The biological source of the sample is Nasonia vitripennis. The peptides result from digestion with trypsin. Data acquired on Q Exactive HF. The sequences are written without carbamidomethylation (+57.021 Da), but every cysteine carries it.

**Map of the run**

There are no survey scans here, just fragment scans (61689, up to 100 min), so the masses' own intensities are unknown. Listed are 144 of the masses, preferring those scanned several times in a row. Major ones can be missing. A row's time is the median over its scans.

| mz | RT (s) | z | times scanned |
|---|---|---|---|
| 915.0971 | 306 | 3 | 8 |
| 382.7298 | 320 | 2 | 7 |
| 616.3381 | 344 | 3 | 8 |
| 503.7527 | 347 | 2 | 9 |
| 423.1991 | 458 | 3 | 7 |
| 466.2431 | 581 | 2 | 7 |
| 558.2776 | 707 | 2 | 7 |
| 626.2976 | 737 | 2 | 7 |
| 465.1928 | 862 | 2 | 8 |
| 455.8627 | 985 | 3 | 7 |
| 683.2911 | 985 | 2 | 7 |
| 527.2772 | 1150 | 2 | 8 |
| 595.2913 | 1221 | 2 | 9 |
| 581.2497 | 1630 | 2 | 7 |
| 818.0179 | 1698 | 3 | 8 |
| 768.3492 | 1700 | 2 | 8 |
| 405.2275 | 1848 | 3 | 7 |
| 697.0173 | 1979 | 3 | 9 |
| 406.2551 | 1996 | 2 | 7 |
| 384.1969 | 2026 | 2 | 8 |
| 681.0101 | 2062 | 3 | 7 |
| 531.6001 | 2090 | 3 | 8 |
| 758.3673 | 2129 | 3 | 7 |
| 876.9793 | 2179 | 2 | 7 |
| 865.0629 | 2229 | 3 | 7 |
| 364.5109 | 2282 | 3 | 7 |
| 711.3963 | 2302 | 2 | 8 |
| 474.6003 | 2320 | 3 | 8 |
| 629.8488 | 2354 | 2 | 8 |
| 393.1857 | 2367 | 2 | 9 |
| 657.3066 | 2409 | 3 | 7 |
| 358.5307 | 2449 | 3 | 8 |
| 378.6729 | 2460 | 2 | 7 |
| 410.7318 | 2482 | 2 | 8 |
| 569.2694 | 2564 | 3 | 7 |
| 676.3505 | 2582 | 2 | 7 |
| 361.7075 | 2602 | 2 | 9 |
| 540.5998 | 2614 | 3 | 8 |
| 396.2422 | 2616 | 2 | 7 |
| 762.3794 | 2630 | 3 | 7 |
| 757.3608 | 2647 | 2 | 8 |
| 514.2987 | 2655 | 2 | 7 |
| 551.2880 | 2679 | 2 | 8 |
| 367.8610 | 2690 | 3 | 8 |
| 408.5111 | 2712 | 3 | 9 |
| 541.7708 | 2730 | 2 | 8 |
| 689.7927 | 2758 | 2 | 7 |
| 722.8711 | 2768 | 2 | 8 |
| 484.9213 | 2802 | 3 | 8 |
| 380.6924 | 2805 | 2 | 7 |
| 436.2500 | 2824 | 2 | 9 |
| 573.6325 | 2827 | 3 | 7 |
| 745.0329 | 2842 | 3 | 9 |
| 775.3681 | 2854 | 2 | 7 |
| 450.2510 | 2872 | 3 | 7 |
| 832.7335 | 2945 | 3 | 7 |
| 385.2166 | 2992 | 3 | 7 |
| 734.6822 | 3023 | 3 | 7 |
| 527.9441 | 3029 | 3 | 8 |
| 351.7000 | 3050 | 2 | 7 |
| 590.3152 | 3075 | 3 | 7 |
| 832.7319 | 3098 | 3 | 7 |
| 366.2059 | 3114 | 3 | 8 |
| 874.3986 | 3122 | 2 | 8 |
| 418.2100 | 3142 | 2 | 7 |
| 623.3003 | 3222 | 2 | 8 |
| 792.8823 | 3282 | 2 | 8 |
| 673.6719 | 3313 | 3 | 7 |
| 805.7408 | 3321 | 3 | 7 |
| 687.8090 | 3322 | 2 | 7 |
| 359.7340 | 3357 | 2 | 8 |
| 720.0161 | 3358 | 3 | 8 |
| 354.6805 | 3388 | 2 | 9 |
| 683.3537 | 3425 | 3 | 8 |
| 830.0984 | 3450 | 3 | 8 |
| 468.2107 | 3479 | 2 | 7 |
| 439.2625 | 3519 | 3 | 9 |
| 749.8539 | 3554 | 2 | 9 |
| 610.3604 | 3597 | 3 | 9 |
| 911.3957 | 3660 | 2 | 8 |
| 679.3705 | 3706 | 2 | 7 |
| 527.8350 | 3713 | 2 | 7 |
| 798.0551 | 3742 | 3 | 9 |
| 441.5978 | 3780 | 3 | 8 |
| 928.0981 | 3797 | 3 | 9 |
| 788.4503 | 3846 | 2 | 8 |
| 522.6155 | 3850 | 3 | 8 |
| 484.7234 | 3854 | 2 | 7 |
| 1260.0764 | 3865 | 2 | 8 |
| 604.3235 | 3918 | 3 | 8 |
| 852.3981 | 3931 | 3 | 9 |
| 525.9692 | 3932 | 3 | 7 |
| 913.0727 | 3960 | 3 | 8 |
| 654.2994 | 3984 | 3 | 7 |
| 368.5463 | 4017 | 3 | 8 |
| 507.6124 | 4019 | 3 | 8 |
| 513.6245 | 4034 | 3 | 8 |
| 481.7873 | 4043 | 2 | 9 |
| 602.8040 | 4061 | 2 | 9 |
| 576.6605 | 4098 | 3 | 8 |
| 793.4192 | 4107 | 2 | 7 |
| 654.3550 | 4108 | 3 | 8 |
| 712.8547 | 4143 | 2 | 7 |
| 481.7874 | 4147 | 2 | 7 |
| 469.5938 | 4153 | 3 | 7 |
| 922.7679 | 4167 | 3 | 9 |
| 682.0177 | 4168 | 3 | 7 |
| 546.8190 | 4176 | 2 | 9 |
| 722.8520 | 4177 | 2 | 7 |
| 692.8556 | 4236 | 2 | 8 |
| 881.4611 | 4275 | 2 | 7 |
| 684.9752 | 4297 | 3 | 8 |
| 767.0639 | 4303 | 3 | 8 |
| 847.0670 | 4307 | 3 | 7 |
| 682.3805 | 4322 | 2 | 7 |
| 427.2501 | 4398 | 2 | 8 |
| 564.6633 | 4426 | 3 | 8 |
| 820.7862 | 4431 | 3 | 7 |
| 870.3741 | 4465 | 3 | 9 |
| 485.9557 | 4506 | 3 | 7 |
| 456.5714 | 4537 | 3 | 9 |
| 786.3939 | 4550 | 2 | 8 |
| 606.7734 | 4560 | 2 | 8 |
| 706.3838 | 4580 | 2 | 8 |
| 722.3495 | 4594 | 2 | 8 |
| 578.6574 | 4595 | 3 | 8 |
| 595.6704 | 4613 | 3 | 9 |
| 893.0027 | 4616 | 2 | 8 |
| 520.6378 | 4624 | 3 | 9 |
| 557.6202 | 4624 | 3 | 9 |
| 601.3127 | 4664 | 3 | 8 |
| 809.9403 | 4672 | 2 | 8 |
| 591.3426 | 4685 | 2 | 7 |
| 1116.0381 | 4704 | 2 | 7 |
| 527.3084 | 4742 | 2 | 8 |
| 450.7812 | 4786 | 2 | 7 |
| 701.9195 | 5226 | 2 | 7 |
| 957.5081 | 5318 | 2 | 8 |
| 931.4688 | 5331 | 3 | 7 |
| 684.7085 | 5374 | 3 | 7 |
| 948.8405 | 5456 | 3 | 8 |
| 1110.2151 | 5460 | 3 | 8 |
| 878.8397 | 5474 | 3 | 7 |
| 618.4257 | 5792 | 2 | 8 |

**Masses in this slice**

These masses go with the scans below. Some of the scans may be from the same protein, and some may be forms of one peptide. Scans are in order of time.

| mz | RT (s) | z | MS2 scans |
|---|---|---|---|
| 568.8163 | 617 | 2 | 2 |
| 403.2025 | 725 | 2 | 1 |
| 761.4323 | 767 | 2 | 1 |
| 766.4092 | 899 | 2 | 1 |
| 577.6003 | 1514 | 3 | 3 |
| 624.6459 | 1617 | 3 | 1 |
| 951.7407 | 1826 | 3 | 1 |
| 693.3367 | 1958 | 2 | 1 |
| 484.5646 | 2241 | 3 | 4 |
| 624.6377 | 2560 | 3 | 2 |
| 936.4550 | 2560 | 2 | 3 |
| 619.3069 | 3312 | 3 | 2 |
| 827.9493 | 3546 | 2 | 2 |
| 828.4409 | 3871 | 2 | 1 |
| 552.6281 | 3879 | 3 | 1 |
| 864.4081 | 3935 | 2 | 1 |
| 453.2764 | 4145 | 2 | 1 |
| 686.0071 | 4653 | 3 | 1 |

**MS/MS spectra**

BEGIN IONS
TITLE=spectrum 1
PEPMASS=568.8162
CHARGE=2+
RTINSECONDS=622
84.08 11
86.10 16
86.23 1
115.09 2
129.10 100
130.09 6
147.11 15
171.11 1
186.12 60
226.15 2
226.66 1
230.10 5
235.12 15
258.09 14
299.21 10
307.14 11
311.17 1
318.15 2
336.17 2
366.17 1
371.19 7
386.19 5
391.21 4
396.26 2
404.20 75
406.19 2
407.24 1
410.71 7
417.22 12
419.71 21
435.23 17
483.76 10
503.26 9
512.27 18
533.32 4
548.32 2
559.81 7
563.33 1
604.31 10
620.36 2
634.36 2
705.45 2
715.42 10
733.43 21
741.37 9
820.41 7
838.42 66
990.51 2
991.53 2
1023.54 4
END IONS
Ions assigned:
147.11 → y1 +K
307.14 → y2 +C
404.20 → y3 +P
503.26 → y4 +V
604.31 → y5 +T
741.37 → y6 +H
371.19 → y6^2+
838.42 → y7 +P
419.71 → y7^2+
483.76 → y8^2+ +K
1023.54 → y9 +G
512.27 → y9^2+
171.11 → b2 +IG
299.21 → b3 +K
396.26 → b4 +P
533.32 → b5 +H
634.36 → b6 +T
733.43 → b7 +V
990.51 → b9 +PC
129.10 → y1-H2O
130.09 → y1-NH3
386.19 → y3-H2O
820.41 → y7-H2O
410.71 → y7-H2O^2+
715.42 → b7-H2O
407.24 → b8-NH3^2+
559.81 → prec-H2O^2+
186.12 → internal GK
226.15 → internal KP
230.10 → internal PC-CO
235.12 → internal PH
258.09 → internal PC
318.15 → internal PHT-H2O
336.17 → internal PHT
435.23 → internal PHTV
84.08 → imm(K-NH3)
86.10 → imm(L/I)
Candidates, best first: {"IGKPHTVPCK": "secure, 99%"}

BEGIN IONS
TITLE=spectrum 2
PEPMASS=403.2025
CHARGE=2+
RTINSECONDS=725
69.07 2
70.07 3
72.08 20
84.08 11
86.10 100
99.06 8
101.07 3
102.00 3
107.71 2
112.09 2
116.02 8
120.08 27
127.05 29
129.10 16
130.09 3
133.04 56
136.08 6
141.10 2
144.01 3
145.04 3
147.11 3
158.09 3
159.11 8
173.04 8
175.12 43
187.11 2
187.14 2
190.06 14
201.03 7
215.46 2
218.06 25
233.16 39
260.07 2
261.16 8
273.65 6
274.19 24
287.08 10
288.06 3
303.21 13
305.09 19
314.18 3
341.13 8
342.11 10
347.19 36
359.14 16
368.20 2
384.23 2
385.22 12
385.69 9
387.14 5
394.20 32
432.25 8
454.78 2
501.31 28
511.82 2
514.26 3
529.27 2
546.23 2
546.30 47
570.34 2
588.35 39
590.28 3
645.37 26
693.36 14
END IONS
Ions assigned:
175.12 → y1 +R
274.19 → y2 +V
501.31 → y4 +VQ
588.35 → y5 +S
645.37 → y6 +G
218.06 → b2 +CG
305.09 → b3 +S
158.09 → y1-NH3
384.23 → y3-H2O
385.22 → y3-NH3
570.34 → y5-H2O
314.18 → y6-H2O^2+
287.08 → b3-H2O
133.04 → a1
190.06 → a2
394.20 → prec-H2O^2+
159.11 → internal SV-CO
187.11 → internal SV
72.08 → imm(V)
101.07 → imm(Q)
112.09 → imm(R-NH3)
Candidates, best first: {"CGSVQVR": "secure, 99%"}

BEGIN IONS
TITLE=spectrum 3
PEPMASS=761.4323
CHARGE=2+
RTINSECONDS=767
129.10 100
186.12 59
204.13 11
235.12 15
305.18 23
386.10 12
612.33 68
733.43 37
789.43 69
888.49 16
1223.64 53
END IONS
Against scan 1, the neutral mass is about 385.23 Da heavier. Shared peaks include scan 1's b7. Moved by the same mass, divided by the ion's charge: that scan's y3 to 789.43 (y7 here), y4 to 888.49 (y8 here), y7 to 1223.64 (y11 here), y7^2+ to 612.33 (y11^2+ here).
Ions assigned:
204.13 → y2 +GK
305.18 → y3 +T
789.43 → y7
888.49 → y8 +V
1223.64 → y11 +PHT
612.33 → y11^2+
733.43 → b7
129.10 → y1-H2O
186.12 → y2-H2O
235.12 → internal PH
Candidates, best first: {"IGKPHTVPCKVTGK": "probable, 90%"}

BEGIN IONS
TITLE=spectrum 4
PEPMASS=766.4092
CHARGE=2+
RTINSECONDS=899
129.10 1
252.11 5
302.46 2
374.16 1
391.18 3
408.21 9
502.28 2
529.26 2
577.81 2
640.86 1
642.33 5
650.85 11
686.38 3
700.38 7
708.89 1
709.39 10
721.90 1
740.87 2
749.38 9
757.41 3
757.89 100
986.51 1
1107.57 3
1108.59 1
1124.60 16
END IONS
Ions assigned:
529.26 → y5
1124.60 → y11
640.86 → y12^2+ +R
709.39 → y13^2+ +H
252.11 → b2 +NH
408.21 → b3 +R
502.28 → b9^2+
650.85 → b12^2+ +PAE
700.38 → b13^2+ +V
1107.57 → y11-NH3
391.18 → b3-NH3
577.81 → b11-NH3^2+
642.33 → b12-NH3^2+
757.41 → prec-H2O^2+
757.89 → prec-NH3^2+
Candidates, best first: {"NHRPVVGSRPAEVN": "probable, 90%"}

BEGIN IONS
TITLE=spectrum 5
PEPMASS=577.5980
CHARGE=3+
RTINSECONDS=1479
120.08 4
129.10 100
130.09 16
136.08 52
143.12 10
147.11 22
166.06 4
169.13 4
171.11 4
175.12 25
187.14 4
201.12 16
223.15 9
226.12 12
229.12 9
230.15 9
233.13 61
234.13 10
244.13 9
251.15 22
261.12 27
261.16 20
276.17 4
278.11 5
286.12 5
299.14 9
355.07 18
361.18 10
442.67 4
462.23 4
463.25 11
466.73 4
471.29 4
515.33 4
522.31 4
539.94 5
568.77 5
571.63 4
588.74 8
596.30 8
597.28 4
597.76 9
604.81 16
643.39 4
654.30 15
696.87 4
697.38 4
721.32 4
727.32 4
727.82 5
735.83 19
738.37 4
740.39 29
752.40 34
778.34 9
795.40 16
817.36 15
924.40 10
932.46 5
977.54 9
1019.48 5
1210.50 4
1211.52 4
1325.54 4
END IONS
Ions assigned:
147.11 → y1 +K
261.16 → y2 +N
738.37 → y6
795.40 → y7 +G
932.46 → y8 +H
466.73 → y8^2+
1019.48 → y9 +S
597.28 → y11^2+ +SS
817.36 → y14^2+ +YYN
261.12 → b2 +PY
129.10 → y1-H2O
130.09 → y1-NH3
244.13 → y2-NH3
361.18 → y6-NH3^2+
727.32 → y13-NH3^2+
588.74 → b11-H2O^2+
233.13 → a2
201.12 → internal SL
278.11 → internal YN
136.08 → imm(Y)
727.82 → y13-NH3^2+ iso1
Candidates, best first: {"PYYNSSSHGNSLYNK": "secure, 99%"}

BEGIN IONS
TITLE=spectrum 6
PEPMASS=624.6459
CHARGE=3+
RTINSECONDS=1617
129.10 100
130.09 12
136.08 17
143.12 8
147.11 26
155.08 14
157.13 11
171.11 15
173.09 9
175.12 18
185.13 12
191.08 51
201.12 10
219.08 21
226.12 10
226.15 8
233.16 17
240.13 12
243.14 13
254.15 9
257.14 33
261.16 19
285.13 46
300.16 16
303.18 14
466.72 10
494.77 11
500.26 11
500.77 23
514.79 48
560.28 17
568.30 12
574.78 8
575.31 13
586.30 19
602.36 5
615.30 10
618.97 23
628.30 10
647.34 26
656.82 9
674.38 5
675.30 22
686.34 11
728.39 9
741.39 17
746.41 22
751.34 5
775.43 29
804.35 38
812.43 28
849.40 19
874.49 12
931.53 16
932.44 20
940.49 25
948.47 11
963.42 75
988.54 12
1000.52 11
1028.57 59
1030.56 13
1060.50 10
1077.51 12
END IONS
Ions assigned:
175.12 → y1 +R
303.18 → y2 +Q
560.28 → y4 +QE
675.30 → y5 +D
804.35 → y6 +E
932.44 → y7 +K
466.72 → y7^2+
1060.50 → y8 +Q
586.30 → y14^3+
628.30 → b5
741.39 → b6 +L
812.43 → b7 +A
940.49 → b8 +Q
656.82 → b11^2+ +KED
849.40 → b14^2+ +QEQ
201.12 → a2
618.97 → prec-NH3^3+
Candidates, best first: {"DLRENLAQKEDQEQR": "secure, 99%"}
Probable second peptide in the scan: M(ox)APGVTVVNSQK (2+, m/z 623.83): y1 147.11, b2 219.08, y6 674.38, y7 775.43, y8 874.49, y10 1028.57

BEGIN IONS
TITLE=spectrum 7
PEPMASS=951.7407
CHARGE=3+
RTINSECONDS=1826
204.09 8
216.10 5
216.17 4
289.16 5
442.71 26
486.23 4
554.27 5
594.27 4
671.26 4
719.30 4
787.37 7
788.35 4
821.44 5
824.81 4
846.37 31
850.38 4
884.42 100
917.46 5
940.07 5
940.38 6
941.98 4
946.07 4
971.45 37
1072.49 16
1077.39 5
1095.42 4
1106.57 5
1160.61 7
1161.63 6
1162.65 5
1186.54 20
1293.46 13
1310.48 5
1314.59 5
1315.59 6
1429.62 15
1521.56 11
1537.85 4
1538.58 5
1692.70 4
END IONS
Ions assigned:
787.37 → y7
884.42 → y8 +P
442.71 → y8^2+
971.45 → y9 +S
486.23 → y9^2+
1072.49 → y10 +T
1186.54 → y11 +N
1314.59 → y13 +GA
1429.62 → y14 +D
216.10 → b2 +QS
1310.48 → b11
1538.58 → b13 +ID
1077.39 → b9-NH3
1293.46 → b11-NH3
1521.56 → b13-NH3
1315.59 → y13 iso1
Candidates, best first: {"QSHGYNYEDSEIDGANTSPGSETTHR picked at isotope +1": "probable, 90%"}

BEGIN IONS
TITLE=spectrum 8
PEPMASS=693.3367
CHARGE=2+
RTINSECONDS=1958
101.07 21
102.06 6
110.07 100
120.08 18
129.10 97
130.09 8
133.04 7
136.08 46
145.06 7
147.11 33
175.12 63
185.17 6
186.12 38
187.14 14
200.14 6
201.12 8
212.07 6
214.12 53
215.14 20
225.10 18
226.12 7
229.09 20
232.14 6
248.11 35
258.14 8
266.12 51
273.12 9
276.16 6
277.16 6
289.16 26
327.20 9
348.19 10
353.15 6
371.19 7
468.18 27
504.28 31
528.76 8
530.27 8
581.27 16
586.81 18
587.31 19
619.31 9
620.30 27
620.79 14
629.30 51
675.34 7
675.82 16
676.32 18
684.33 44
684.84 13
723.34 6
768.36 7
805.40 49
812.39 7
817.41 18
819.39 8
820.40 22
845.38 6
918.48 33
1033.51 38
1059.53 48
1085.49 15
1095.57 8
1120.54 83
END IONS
Ions assigned:
175.12 → y1 +R
504.28 → y4 +SIE
619.31 → y5 +D
805.40 → y7 +SV
918.48 → y8 +I
1033.51 → y9 +D
1120.54 → y10 +S
629.30 → y11^2+ +H
266.12 → b3 +GAH
353.15 → b4 +S
468.18 → b5 +D
581.27 → b6 +I
620.30 → y11-H2O^2+
620.79 → y11-NH3^2+
248.11 → b3-H2O
101.07 → a2
684.33 → prec-H2O^2+
201.12 → internal IS
225.10 → internal HS
102.06 → imm(E)
110.07 → imm(H)
Candidates, best first: {"GAHSDISVDSIER": "secure, 99%"}

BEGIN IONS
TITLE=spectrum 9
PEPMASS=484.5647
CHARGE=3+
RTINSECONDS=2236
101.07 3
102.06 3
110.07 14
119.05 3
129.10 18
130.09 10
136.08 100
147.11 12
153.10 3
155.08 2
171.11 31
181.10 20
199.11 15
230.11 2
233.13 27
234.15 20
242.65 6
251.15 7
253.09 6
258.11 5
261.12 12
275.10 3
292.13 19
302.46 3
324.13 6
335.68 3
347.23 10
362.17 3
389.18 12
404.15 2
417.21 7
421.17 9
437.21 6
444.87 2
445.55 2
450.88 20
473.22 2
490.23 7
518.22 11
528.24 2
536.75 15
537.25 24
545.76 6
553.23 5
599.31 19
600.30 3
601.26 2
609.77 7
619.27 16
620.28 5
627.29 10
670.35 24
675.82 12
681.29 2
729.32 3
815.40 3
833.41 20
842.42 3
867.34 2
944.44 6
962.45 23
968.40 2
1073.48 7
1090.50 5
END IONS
Ions assigned:
147.11 → y1 +K
234.15 → y2 +S
347.23 → y3 +L
242.65 → y4^2+ +H
599.31 → y5 +D
670.35 → y6 +A
335.68 → y6^2+
833.41 → y7 +Y
417.21 → y7^2+
962.45 → y8 +E
1090.50 → y9 +Q
545.76 → y9^2+
627.29 → y10^2+ +Y
675.82 → y11^2+ +P
450.88 → y11^3+
199.11 → b2 +TP
362.17 → b3 +Y
490.23 → b4 +Q
619.27 → b5 +E
968.40 → b8 +YAD
553.23 → b9^2+ +H
609.77 → b10^2+ +L
129.10 → y1-H2O
130.09 → y1-NH3
815.40 → y7-H2O
944.44 → y8-H2O
473.22 → y8-NH3^2+
1073.48 → y9-NH3
536.75 → y9-H2O^2+
537.25 → y9-NH3^2+
181.10 → b2-H2O
601.26 → b5-H2O
171.11 → a2
230.11 → internal QE-CO
233.13 → internal PY-CO
251.15 → internal HL
253.09 → internal DH
258.11 → internal QE
261.12 → internal PY
292.13 → internal YQ
324.13 → internal ADH
389.18 → internal PYQ
421.17 → internal YQE
437.21 → internal ADHL
518.22 → internal PYQE
681.29 → internal PYQEY
101.07 → imm(Q)
102.06 → imm(E)
110.07 → imm(H)
136.08 → imm(Y)
Candidates, best first: {"TPYQEYADHLSK": "secure, 99%"}

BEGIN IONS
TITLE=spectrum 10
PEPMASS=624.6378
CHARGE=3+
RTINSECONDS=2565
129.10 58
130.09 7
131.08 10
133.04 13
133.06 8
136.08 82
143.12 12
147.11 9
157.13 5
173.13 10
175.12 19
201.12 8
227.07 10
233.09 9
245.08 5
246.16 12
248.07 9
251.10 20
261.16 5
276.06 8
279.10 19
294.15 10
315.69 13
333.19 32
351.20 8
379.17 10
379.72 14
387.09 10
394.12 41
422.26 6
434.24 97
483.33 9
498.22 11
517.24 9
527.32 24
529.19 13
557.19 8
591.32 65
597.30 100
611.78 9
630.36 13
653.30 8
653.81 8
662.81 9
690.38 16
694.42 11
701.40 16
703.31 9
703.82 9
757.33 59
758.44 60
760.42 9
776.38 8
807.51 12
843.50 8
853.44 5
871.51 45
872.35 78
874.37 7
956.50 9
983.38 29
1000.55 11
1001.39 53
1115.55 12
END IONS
Ions assigned:
175.12 → y1 +R
246.16 → y2 +A
333.19 → y3 +S
434.24 → y4 +T
597.30 → y5 +Y
757.33 → y6 +C
379.17 → y6^2+
872.35 → y7 +D
1001.39 → y8 +E
483.33 → b4
630.36 → b5 +M(ox)
315.69 → b5^2+
701.40 → b6 +A
351.20 → b6^2+
379.72 → b7^2+ +G
871.51 → b8 +I
1000.55 → b9 +E
983.38 → y8-H2O
694.42 → b7-CH4SO
807.51 → b8-CH4SO
227.07 → internal ED-H2O
245.08 → internal ED
248.07 → internal DC-CO
276.06 → internal DC
133.04 → imm(C(cam))
136.08 → imm(Y)
Candidates, best first: {"KLLQM(ox)AGIEDCYTSAR": "secure, 99%"}

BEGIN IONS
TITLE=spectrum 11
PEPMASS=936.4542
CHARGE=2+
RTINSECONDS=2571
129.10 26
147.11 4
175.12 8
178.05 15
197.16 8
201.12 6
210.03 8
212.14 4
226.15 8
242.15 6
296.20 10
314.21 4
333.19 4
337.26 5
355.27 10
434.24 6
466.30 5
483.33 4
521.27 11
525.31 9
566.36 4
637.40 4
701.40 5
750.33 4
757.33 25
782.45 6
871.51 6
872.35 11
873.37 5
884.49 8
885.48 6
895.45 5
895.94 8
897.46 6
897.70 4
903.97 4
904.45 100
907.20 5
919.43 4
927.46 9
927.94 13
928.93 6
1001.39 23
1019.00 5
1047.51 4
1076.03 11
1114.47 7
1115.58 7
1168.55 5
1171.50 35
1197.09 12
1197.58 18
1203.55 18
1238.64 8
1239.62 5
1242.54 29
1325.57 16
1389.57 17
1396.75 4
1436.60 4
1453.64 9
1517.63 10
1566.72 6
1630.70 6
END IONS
Same neutral mass as scan 10, in a different charge state and at about the same time. Shared peaks include that scan's b6, b8, y1, y3, y4, y6, y7 and y8.
Ions assigned:
175.12 → y1 +R
333.19 → y3 +SA
434.24 → y4 +T
757.33 → y6 +CY
872.35 → y7 +D
1001.39 → y8 +E
1114.47 → y9 +I
1171.50 → y10 +G
1242.54 → y11 +A
1389.57 → y12 +M(ox)
1517.63 → y13 +Q
1630.70 → y14 +L
355.27 → b3 +KLL
483.33 → b4 +Q
701.40 → b6 +M(ox)A
871.51 → b8 +GI
1115.58 → b10 +ED
1325.57 → y12-CH4SO
1453.64 → y13-CH4SO
750.33 → y13-H2O^2+
1566.72 → y14-CH4SO
337.26 → b3-H2O
466.30 → b4-NH3
566.36 → b5-CH4SO
637.40 → b6-CH4SO
904.45 → prec-CH4SO^2+
927.46 → prec-H2O^2+
927.94 → prec-NH3^2+
242.15 → internal AGI
Candidates, best first: {"KLLQM(ox)AGIEDCYTSAR": "secure, 99%"}

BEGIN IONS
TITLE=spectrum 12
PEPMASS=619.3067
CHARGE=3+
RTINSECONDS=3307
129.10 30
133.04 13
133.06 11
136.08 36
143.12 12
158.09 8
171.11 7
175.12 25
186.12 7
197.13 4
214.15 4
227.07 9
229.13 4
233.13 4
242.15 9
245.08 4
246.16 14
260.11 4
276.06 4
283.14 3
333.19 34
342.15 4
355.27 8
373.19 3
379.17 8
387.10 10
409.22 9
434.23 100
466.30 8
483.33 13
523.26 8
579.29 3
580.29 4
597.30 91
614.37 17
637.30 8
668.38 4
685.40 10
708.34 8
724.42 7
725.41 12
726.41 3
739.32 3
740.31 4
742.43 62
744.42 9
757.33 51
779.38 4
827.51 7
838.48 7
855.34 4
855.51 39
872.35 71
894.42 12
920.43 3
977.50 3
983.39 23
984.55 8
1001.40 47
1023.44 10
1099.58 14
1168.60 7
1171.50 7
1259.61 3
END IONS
Against scan 10, this peptide measures about 15.99 Da lighter. Shared peaks include that scan's y2, y3, y4, y5, y6, y6^2+, y7 and y8. Moved by the same mass: that scan's b5 to 614.37, b6 to 685.40, b8 to 855.51, b9 to 984.55.
Ions assigned:
175.12 → y1 +R
246.16 → y2 +A
333.19 → y3 +S
434.23 → y4 +T
597.30 → y5 +Y
757.33 → y6 +C
379.17 → y6^2+
872.35 → y7 +D
1001.40 → y8 +E
1171.50 → y10 +GI
355.27 → b3 +KLL
483.33 → b4 +Q
614.37 → b5 +M
685.40 → b6 +A
742.43 → b7 +G
855.51 → b8 +I
984.55 → b9 +E
1099.58 → b10 +D
1259.61 → b11 +C
158.09 → y1-NH3
229.13 → y2-NH3
579.29 → y5-H2O
739.32 → y6-H2O
740.31 → y6-NH3
983.39 → y8-H2O
466.30 → b4-NH3
668.38 → b6-NH3
724.42 → b7-H2O
838.48 → b8-NH3
827.51 → a8
143.12 → internal GI-CO
171.11 → internal GI
214.15 → internal LQ-CO
227.07 → internal ED-H2O
242.15 → internal LQ
245.08 → internal ED
260.11 → internal QM
276.06 → internal DC
373.19 → internal LQM
133.04 → imm(C(cam))
136.08 → imm(Y)
Candidates, best first: {"KLLQMAGIEDCYTSAR": "secure, 99%"}

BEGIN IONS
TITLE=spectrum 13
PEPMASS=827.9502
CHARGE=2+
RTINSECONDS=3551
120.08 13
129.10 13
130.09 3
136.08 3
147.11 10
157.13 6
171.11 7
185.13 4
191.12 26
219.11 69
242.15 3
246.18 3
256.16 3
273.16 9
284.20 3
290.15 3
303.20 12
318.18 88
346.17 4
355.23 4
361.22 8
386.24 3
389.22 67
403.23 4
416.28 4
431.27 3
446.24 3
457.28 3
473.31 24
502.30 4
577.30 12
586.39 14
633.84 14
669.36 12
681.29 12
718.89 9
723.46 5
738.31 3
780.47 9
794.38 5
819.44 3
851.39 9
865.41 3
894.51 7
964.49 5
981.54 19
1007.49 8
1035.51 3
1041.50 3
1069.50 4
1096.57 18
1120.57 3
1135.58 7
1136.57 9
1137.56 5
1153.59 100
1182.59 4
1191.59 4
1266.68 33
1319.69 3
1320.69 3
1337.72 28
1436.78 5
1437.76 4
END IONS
Ions assigned:
147.11 → y1 +K
246.18 → y2 +V
303.20 → y3 +G
416.28 → y4 +L
473.31 → y5 +G
586.39 → y6 +I
723.46 → y7 +H
780.47 → y8 +G
894.51 → y9 +N
981.54 → y10 +S
1096.57 → y11 +D
1153.59 → y12 +G
577.30 → y12^2+
1266.68 → y13 +I
633.84 → y13^2+
1337.72 → y14 +A
669.36 → y14^2+
1436.78 → y15 +V
718.89 → y15^2+
219.11 → b2 +AF
318.18 → b3 +V
389.22 → b4 +A
502.30 → b5 +I
1069.50 → b11
1182.59 → b12 +I
129.10 → y1-H2O
130.09 → y1-NH3
1135.58 → y12-H2O
1136.57 → y12-NH3
1319.69 → y14-H2O
1320.69 → y14-NH3
191.12 → a2
361.22 → a4
819.44 → prec-NH3^2+
157.13 → internal AI-CO
171.11 → internal VA
185.13 → internal AI
242.15 → internal AIG
284.20 → internal VAI
431.27 → internal FVAI
120.08 → imm(F)
Candidates, best first: {"AFVAIGDSNGHIGLGVK": "secure, 99%"}

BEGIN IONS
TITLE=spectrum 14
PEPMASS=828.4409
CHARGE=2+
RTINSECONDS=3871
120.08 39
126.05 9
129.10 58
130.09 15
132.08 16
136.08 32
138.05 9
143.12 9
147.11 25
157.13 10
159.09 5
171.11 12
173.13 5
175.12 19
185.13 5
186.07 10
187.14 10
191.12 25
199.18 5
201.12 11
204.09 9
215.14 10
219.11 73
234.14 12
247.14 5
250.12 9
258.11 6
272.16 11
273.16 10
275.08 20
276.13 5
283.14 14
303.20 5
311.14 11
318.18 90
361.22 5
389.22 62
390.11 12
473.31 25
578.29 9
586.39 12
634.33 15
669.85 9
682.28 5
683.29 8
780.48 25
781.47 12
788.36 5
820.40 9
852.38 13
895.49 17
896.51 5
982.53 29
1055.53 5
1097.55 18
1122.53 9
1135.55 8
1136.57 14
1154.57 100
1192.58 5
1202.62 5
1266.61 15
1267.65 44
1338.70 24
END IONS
Relative to scan 13, the neutral mass is about 0.98 Da heavier. The peaks in common include scan 13's b2, b3, b4, y1, y3, y5, y6 and y8. Shifted by that mass: that scan's y9 to 895.49, y10 to 982.53, y11 to 1097.55, y12 to 1154.57, y13 to 1267.65.
Ions assigned:
147.11 → y1 +K
303.20 → y3 +GV
473.31 → y5 +GL
586.39 → y6 +I
780.48 → y8 +GH
895.49 → y9 +N(deam)
982.53 → y10 +S
1097.55 → y11 +D
1154.57 → y12 +G
1267.65 → y13 +I
634.33 → y13^2+
1338.70 → y14 +A
669.85 → y14^2+
219.11 → b2 +AF
318.18 → b3 +V
389.22 → b4 +A
129.10 → y1-H2O
130.09 → y1-NH3
1136.57 → y12-H2O
191.12 → a2
361.22 → a4
143.12 → internal VA-CO
157.13 → internal AI-CO
171.11 → internal VA
185.13 → internal AI
247.14 → internal FV
120.08 → imm(F)
Candidates, best first: {"AFVAIGDSN(deam)GHIGLGVK": "secure, 98%"}

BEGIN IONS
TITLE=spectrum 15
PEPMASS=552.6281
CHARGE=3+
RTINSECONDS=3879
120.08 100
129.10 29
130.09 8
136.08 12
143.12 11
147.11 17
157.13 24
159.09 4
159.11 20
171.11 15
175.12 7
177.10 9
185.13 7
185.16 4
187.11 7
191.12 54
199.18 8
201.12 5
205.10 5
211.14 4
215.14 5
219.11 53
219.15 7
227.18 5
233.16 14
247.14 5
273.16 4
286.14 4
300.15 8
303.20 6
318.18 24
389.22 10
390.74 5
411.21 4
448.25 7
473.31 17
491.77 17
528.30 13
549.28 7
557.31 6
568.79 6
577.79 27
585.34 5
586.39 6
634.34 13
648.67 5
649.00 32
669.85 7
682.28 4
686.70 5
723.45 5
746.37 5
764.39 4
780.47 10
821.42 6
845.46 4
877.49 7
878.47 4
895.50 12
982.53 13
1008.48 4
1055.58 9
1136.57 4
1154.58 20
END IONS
Same neutral mass as scan 14, in a different charge state and at about the same time. Recurring here: scan 14's y5, y6, y8, y9, y10, y12, y13^2+ and y14^2+.
Ions assigned:
147.11 → y1 +K
303.20 → y3 +GV
473.31 → y5 +GL
586.39 → y6 +I
723.45 → y7 +H
780.47 → y8 +G
390.74 → y8^2+
895.50 → y9 +N(deam)
448.25 → y9^2+
982.53 → y10 +S
491.77 → y10^2+
549.28 → y11^2+ +D
1154.58 → y12 +G
577.79 → y12^2+
634.34 → y13^2+ +I
669.85 → y14^2+ +A
219.11 → b2 +AF
318.18 → b3 +V
389.22 → b4 +A
129.10 → y1-H2O
130.09 → y1-NH3
878.47 → y9-NH3
1136.57 → y12-H2O
568.79 → y12-H2O^2+
191.12 → a2
143.12 → internal VA-CO
157.13 → internal AI-CO
171.11 → internal VA
185.13 → internal AI
219.15 → internal FV-CO
247.14 → internal FV
286.14 → internal IGD
120.08 → imm(F)
Candidates, best first: {"AFVAIGDSN(deam)GHIGLGVK": "secure, 99%"}

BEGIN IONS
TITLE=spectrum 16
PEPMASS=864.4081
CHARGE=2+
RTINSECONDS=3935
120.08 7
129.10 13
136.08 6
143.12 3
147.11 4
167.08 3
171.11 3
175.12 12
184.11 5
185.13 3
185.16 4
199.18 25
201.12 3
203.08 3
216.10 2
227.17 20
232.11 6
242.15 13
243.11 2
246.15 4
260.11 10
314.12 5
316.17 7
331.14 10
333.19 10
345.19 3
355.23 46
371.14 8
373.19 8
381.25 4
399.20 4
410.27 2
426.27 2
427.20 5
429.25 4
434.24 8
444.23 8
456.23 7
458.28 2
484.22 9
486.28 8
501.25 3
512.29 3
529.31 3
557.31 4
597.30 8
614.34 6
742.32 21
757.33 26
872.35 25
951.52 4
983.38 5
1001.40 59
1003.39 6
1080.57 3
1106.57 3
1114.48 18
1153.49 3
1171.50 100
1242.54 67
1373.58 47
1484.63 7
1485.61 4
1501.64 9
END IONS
Against scan 12, this peptide measures about 128.10 Da lighter. Shared peaks include scan 12's y2, y3, y4, y5, y6, y7, y8 and y10. Moved by the same mass: scan 12's b3 to 227.17 (b2 here), b4 to 355.23 (b3 here), b5 to 486.28 (b4 here), b6 to 557.31 (b5 here), b7 to 614.34 (b6 here).
Ions assigned:
175.12 → y1 +R
246.15 → y2 +A
333.19 → y3 +S
434.24 → y4 +T
597.30 → y5 +Y
757.33 → y6 +C
872.35 → y7 +D
1001.40 → y8 +E
1114.48 → y9 +I
1171.50 → y10 +G
1242.54 → y11 +A
1373.58 → y12 +M
1501.64 → y13 +Q
227.17 → b2 +LL
355.23 → b3 +Q
486.28 → b4 +M
557.31 → b5 +A
614.34 → b6 +G
983.38 → y8-H2O
1153.49 → y10-H2O
742.32 → y13-H2O^2+
199.18 → a2
458.28 → a4
529.31 → a5
143.12 → internal GI-CO
171.11 → internal GI
203.08 → internal MA
232.11 → internal QM-CO
242.15 → internal LQ
260.11 → internal QM
331.14 → internal QMA
373.19 → internal LQM
444.23 → internal LQMA
136.08 → imm(Y)
Candidates, best first: {"LLQMAGIEDCYTSAR": "secure, 99%"}

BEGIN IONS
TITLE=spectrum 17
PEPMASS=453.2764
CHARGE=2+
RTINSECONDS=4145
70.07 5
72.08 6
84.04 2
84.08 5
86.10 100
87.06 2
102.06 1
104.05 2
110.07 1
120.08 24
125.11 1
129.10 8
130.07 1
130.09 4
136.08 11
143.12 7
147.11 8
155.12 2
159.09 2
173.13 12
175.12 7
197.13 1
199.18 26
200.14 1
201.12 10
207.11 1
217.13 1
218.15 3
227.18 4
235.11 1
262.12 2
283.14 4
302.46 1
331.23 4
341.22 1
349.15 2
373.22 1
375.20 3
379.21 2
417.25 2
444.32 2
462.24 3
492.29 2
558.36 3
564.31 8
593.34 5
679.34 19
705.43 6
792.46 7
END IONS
Ions assigned:
147.11 → y1 +K
218.15 → y2 +A
331.23 → y3 +L
444.32 → y4 +L
558.36 → y5 +N
705.43 → y6 +F
792.46 → y7 +S
201.12 → b2 +LS
462.24 → b4 +FN
129.10 → y1-H2O
130.09 → y1-NH3
200.14 → y2-H2O
173.13 → a2
199.18 → internal LL-CO
207.11 → internal SF-CO
227.18 → internal LL
235.11 → internal SF
262.12 → internal FN
341.22 → internal NLL
349.15 → internal SFN
375.20 → internal FNL
84.08 → imm(K-NH3)
86.10 → imm(L/I)
87.06 → imm(N)
120.08 → imm(F)
Candidates, best first: {"LSFNLLAK": "secure, 99%"}

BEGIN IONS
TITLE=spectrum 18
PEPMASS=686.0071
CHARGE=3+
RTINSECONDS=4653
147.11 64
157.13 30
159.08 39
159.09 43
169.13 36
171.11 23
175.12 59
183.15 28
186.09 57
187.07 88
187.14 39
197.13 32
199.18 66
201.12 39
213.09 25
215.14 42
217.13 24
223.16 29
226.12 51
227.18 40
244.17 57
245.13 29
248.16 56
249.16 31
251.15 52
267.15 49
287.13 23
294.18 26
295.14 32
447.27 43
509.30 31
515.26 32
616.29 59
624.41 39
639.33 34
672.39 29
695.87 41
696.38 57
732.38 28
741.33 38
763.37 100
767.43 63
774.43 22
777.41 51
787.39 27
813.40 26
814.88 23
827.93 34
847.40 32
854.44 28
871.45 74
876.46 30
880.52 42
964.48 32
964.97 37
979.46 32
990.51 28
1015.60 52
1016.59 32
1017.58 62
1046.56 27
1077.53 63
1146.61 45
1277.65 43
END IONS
Ions assigned:
147.11 → y1 +K
248.16 → y2 +T
696.38 → y6
767.43 → y7 +A
880.52 → y8 +L
1017.58 → y9 +H
509.30 → y9^2+
1146.61 → y10 +E
1277.65 → y11 +M
639.33 → y11^2+
695.87 → y12^2+ +L
777.41 → y13^2+ +Y
827.93 → y14^2+ +T
871.45 → y15^2+ +S
964.48 → y17^2+ +GE
186.09 → b3 +GAG
Candidates, best first: {"GAGESTYLMEHLATFTVTK": "secure, 99%"}

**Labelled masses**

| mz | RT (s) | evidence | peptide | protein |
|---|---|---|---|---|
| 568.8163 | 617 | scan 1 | IGKPHTVPCK | Small ribosomal subunit protein uS5 (A0A7M7G622) |
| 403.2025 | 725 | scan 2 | CGSVQVR | Small ribosomal subunit protein uS5 (A0A7M7G622) |
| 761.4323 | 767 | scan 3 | IGKPHTVPCKVTGK | Small ribosomal subunit protein uS5 (A0A7M7G622) |
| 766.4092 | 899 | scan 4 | NHRPVVGSRPAEVN | Small ribosomal subunit protein uS5 (A0A7M7G622) |
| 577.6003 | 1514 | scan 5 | PYYNSSSHGNSLYNK | SH3 domain-containing protein (A0A7M7Q6Q6) |
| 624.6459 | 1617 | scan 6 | DLRENLAQKEDQEQR | SAM domain-containing protein (A0A7M7H5F8) |
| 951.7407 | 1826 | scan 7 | QSHGYNYEDSEIDGANTSPGSETTHR picked at isotope +1 | SH3 domain-containing protein (A0A7M7Q6Q6) |
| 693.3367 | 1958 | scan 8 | GAHSDISVDSIER | SH3 domain-containing protein (A0A7M7Q6Q6) |
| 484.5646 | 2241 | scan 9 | TPYQEYADHLSK | Small ribosomal subunit protein uS5 (A0A7M7G622) |
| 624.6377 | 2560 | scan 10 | KLLQM(ox)AGIEDCYTSAR | Small ribosomal subunit protein uS5 (A0A7M7G622) |
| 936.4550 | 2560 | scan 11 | KLLQM(ox)AGIEDCYTSAR | Small ribosomal subunit protein uS5 (A0A7M7G622) |
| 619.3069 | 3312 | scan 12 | KLLQMAGIEDCYTSAR | Small ribosomal subunit protein uS5 (A0A7M7G622) |
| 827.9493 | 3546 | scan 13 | AFVAIGDSNGHIGLGVK | Small ribosomal subunit protein uS5 (A0A7M7G622) |
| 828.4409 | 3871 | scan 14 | AFVAIGDSN(deam)GHIGLGVK | Small ribosomal subunit protein uS5 (A0A7M7G622) |
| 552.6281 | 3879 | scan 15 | AFVAIGDSN(deam)GHIGLGVK | Small ribosomal subunit protein uS5 (A0A7M7G622) |
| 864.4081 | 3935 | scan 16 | LLQMAGIEDCYTSAR | Small ribosomal subunit protein uS5 (A0A7M7G622) |
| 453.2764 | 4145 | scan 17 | LSFNLLAK | SH3 domain-containing protein (A0A7M7Q6Q6) |
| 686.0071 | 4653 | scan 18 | GAGESTYLMEHLATFTVTK | SH3 domain-containing protein (A0A7M7Q6Q6) |

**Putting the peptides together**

- Scans 1, 2, 3, 4, 9, 10, 11, 12, 13, 14, 15 and 16: 8 peptides of Small ribosomal subunit protein uS5 (100115790, A0A7M7G622). These scans cover residues 115-131, 163-183, 201-216 and 253-278 of its 278 residues.
- Scans 5, 7, 8, 17 and 18: 5 peptides of SH3 domain-containing protein (A0A7M7Q6Q6). These scans cover residues 51-65, 112-130, 382-389, 582-594 and 702-727 of its 885 residues.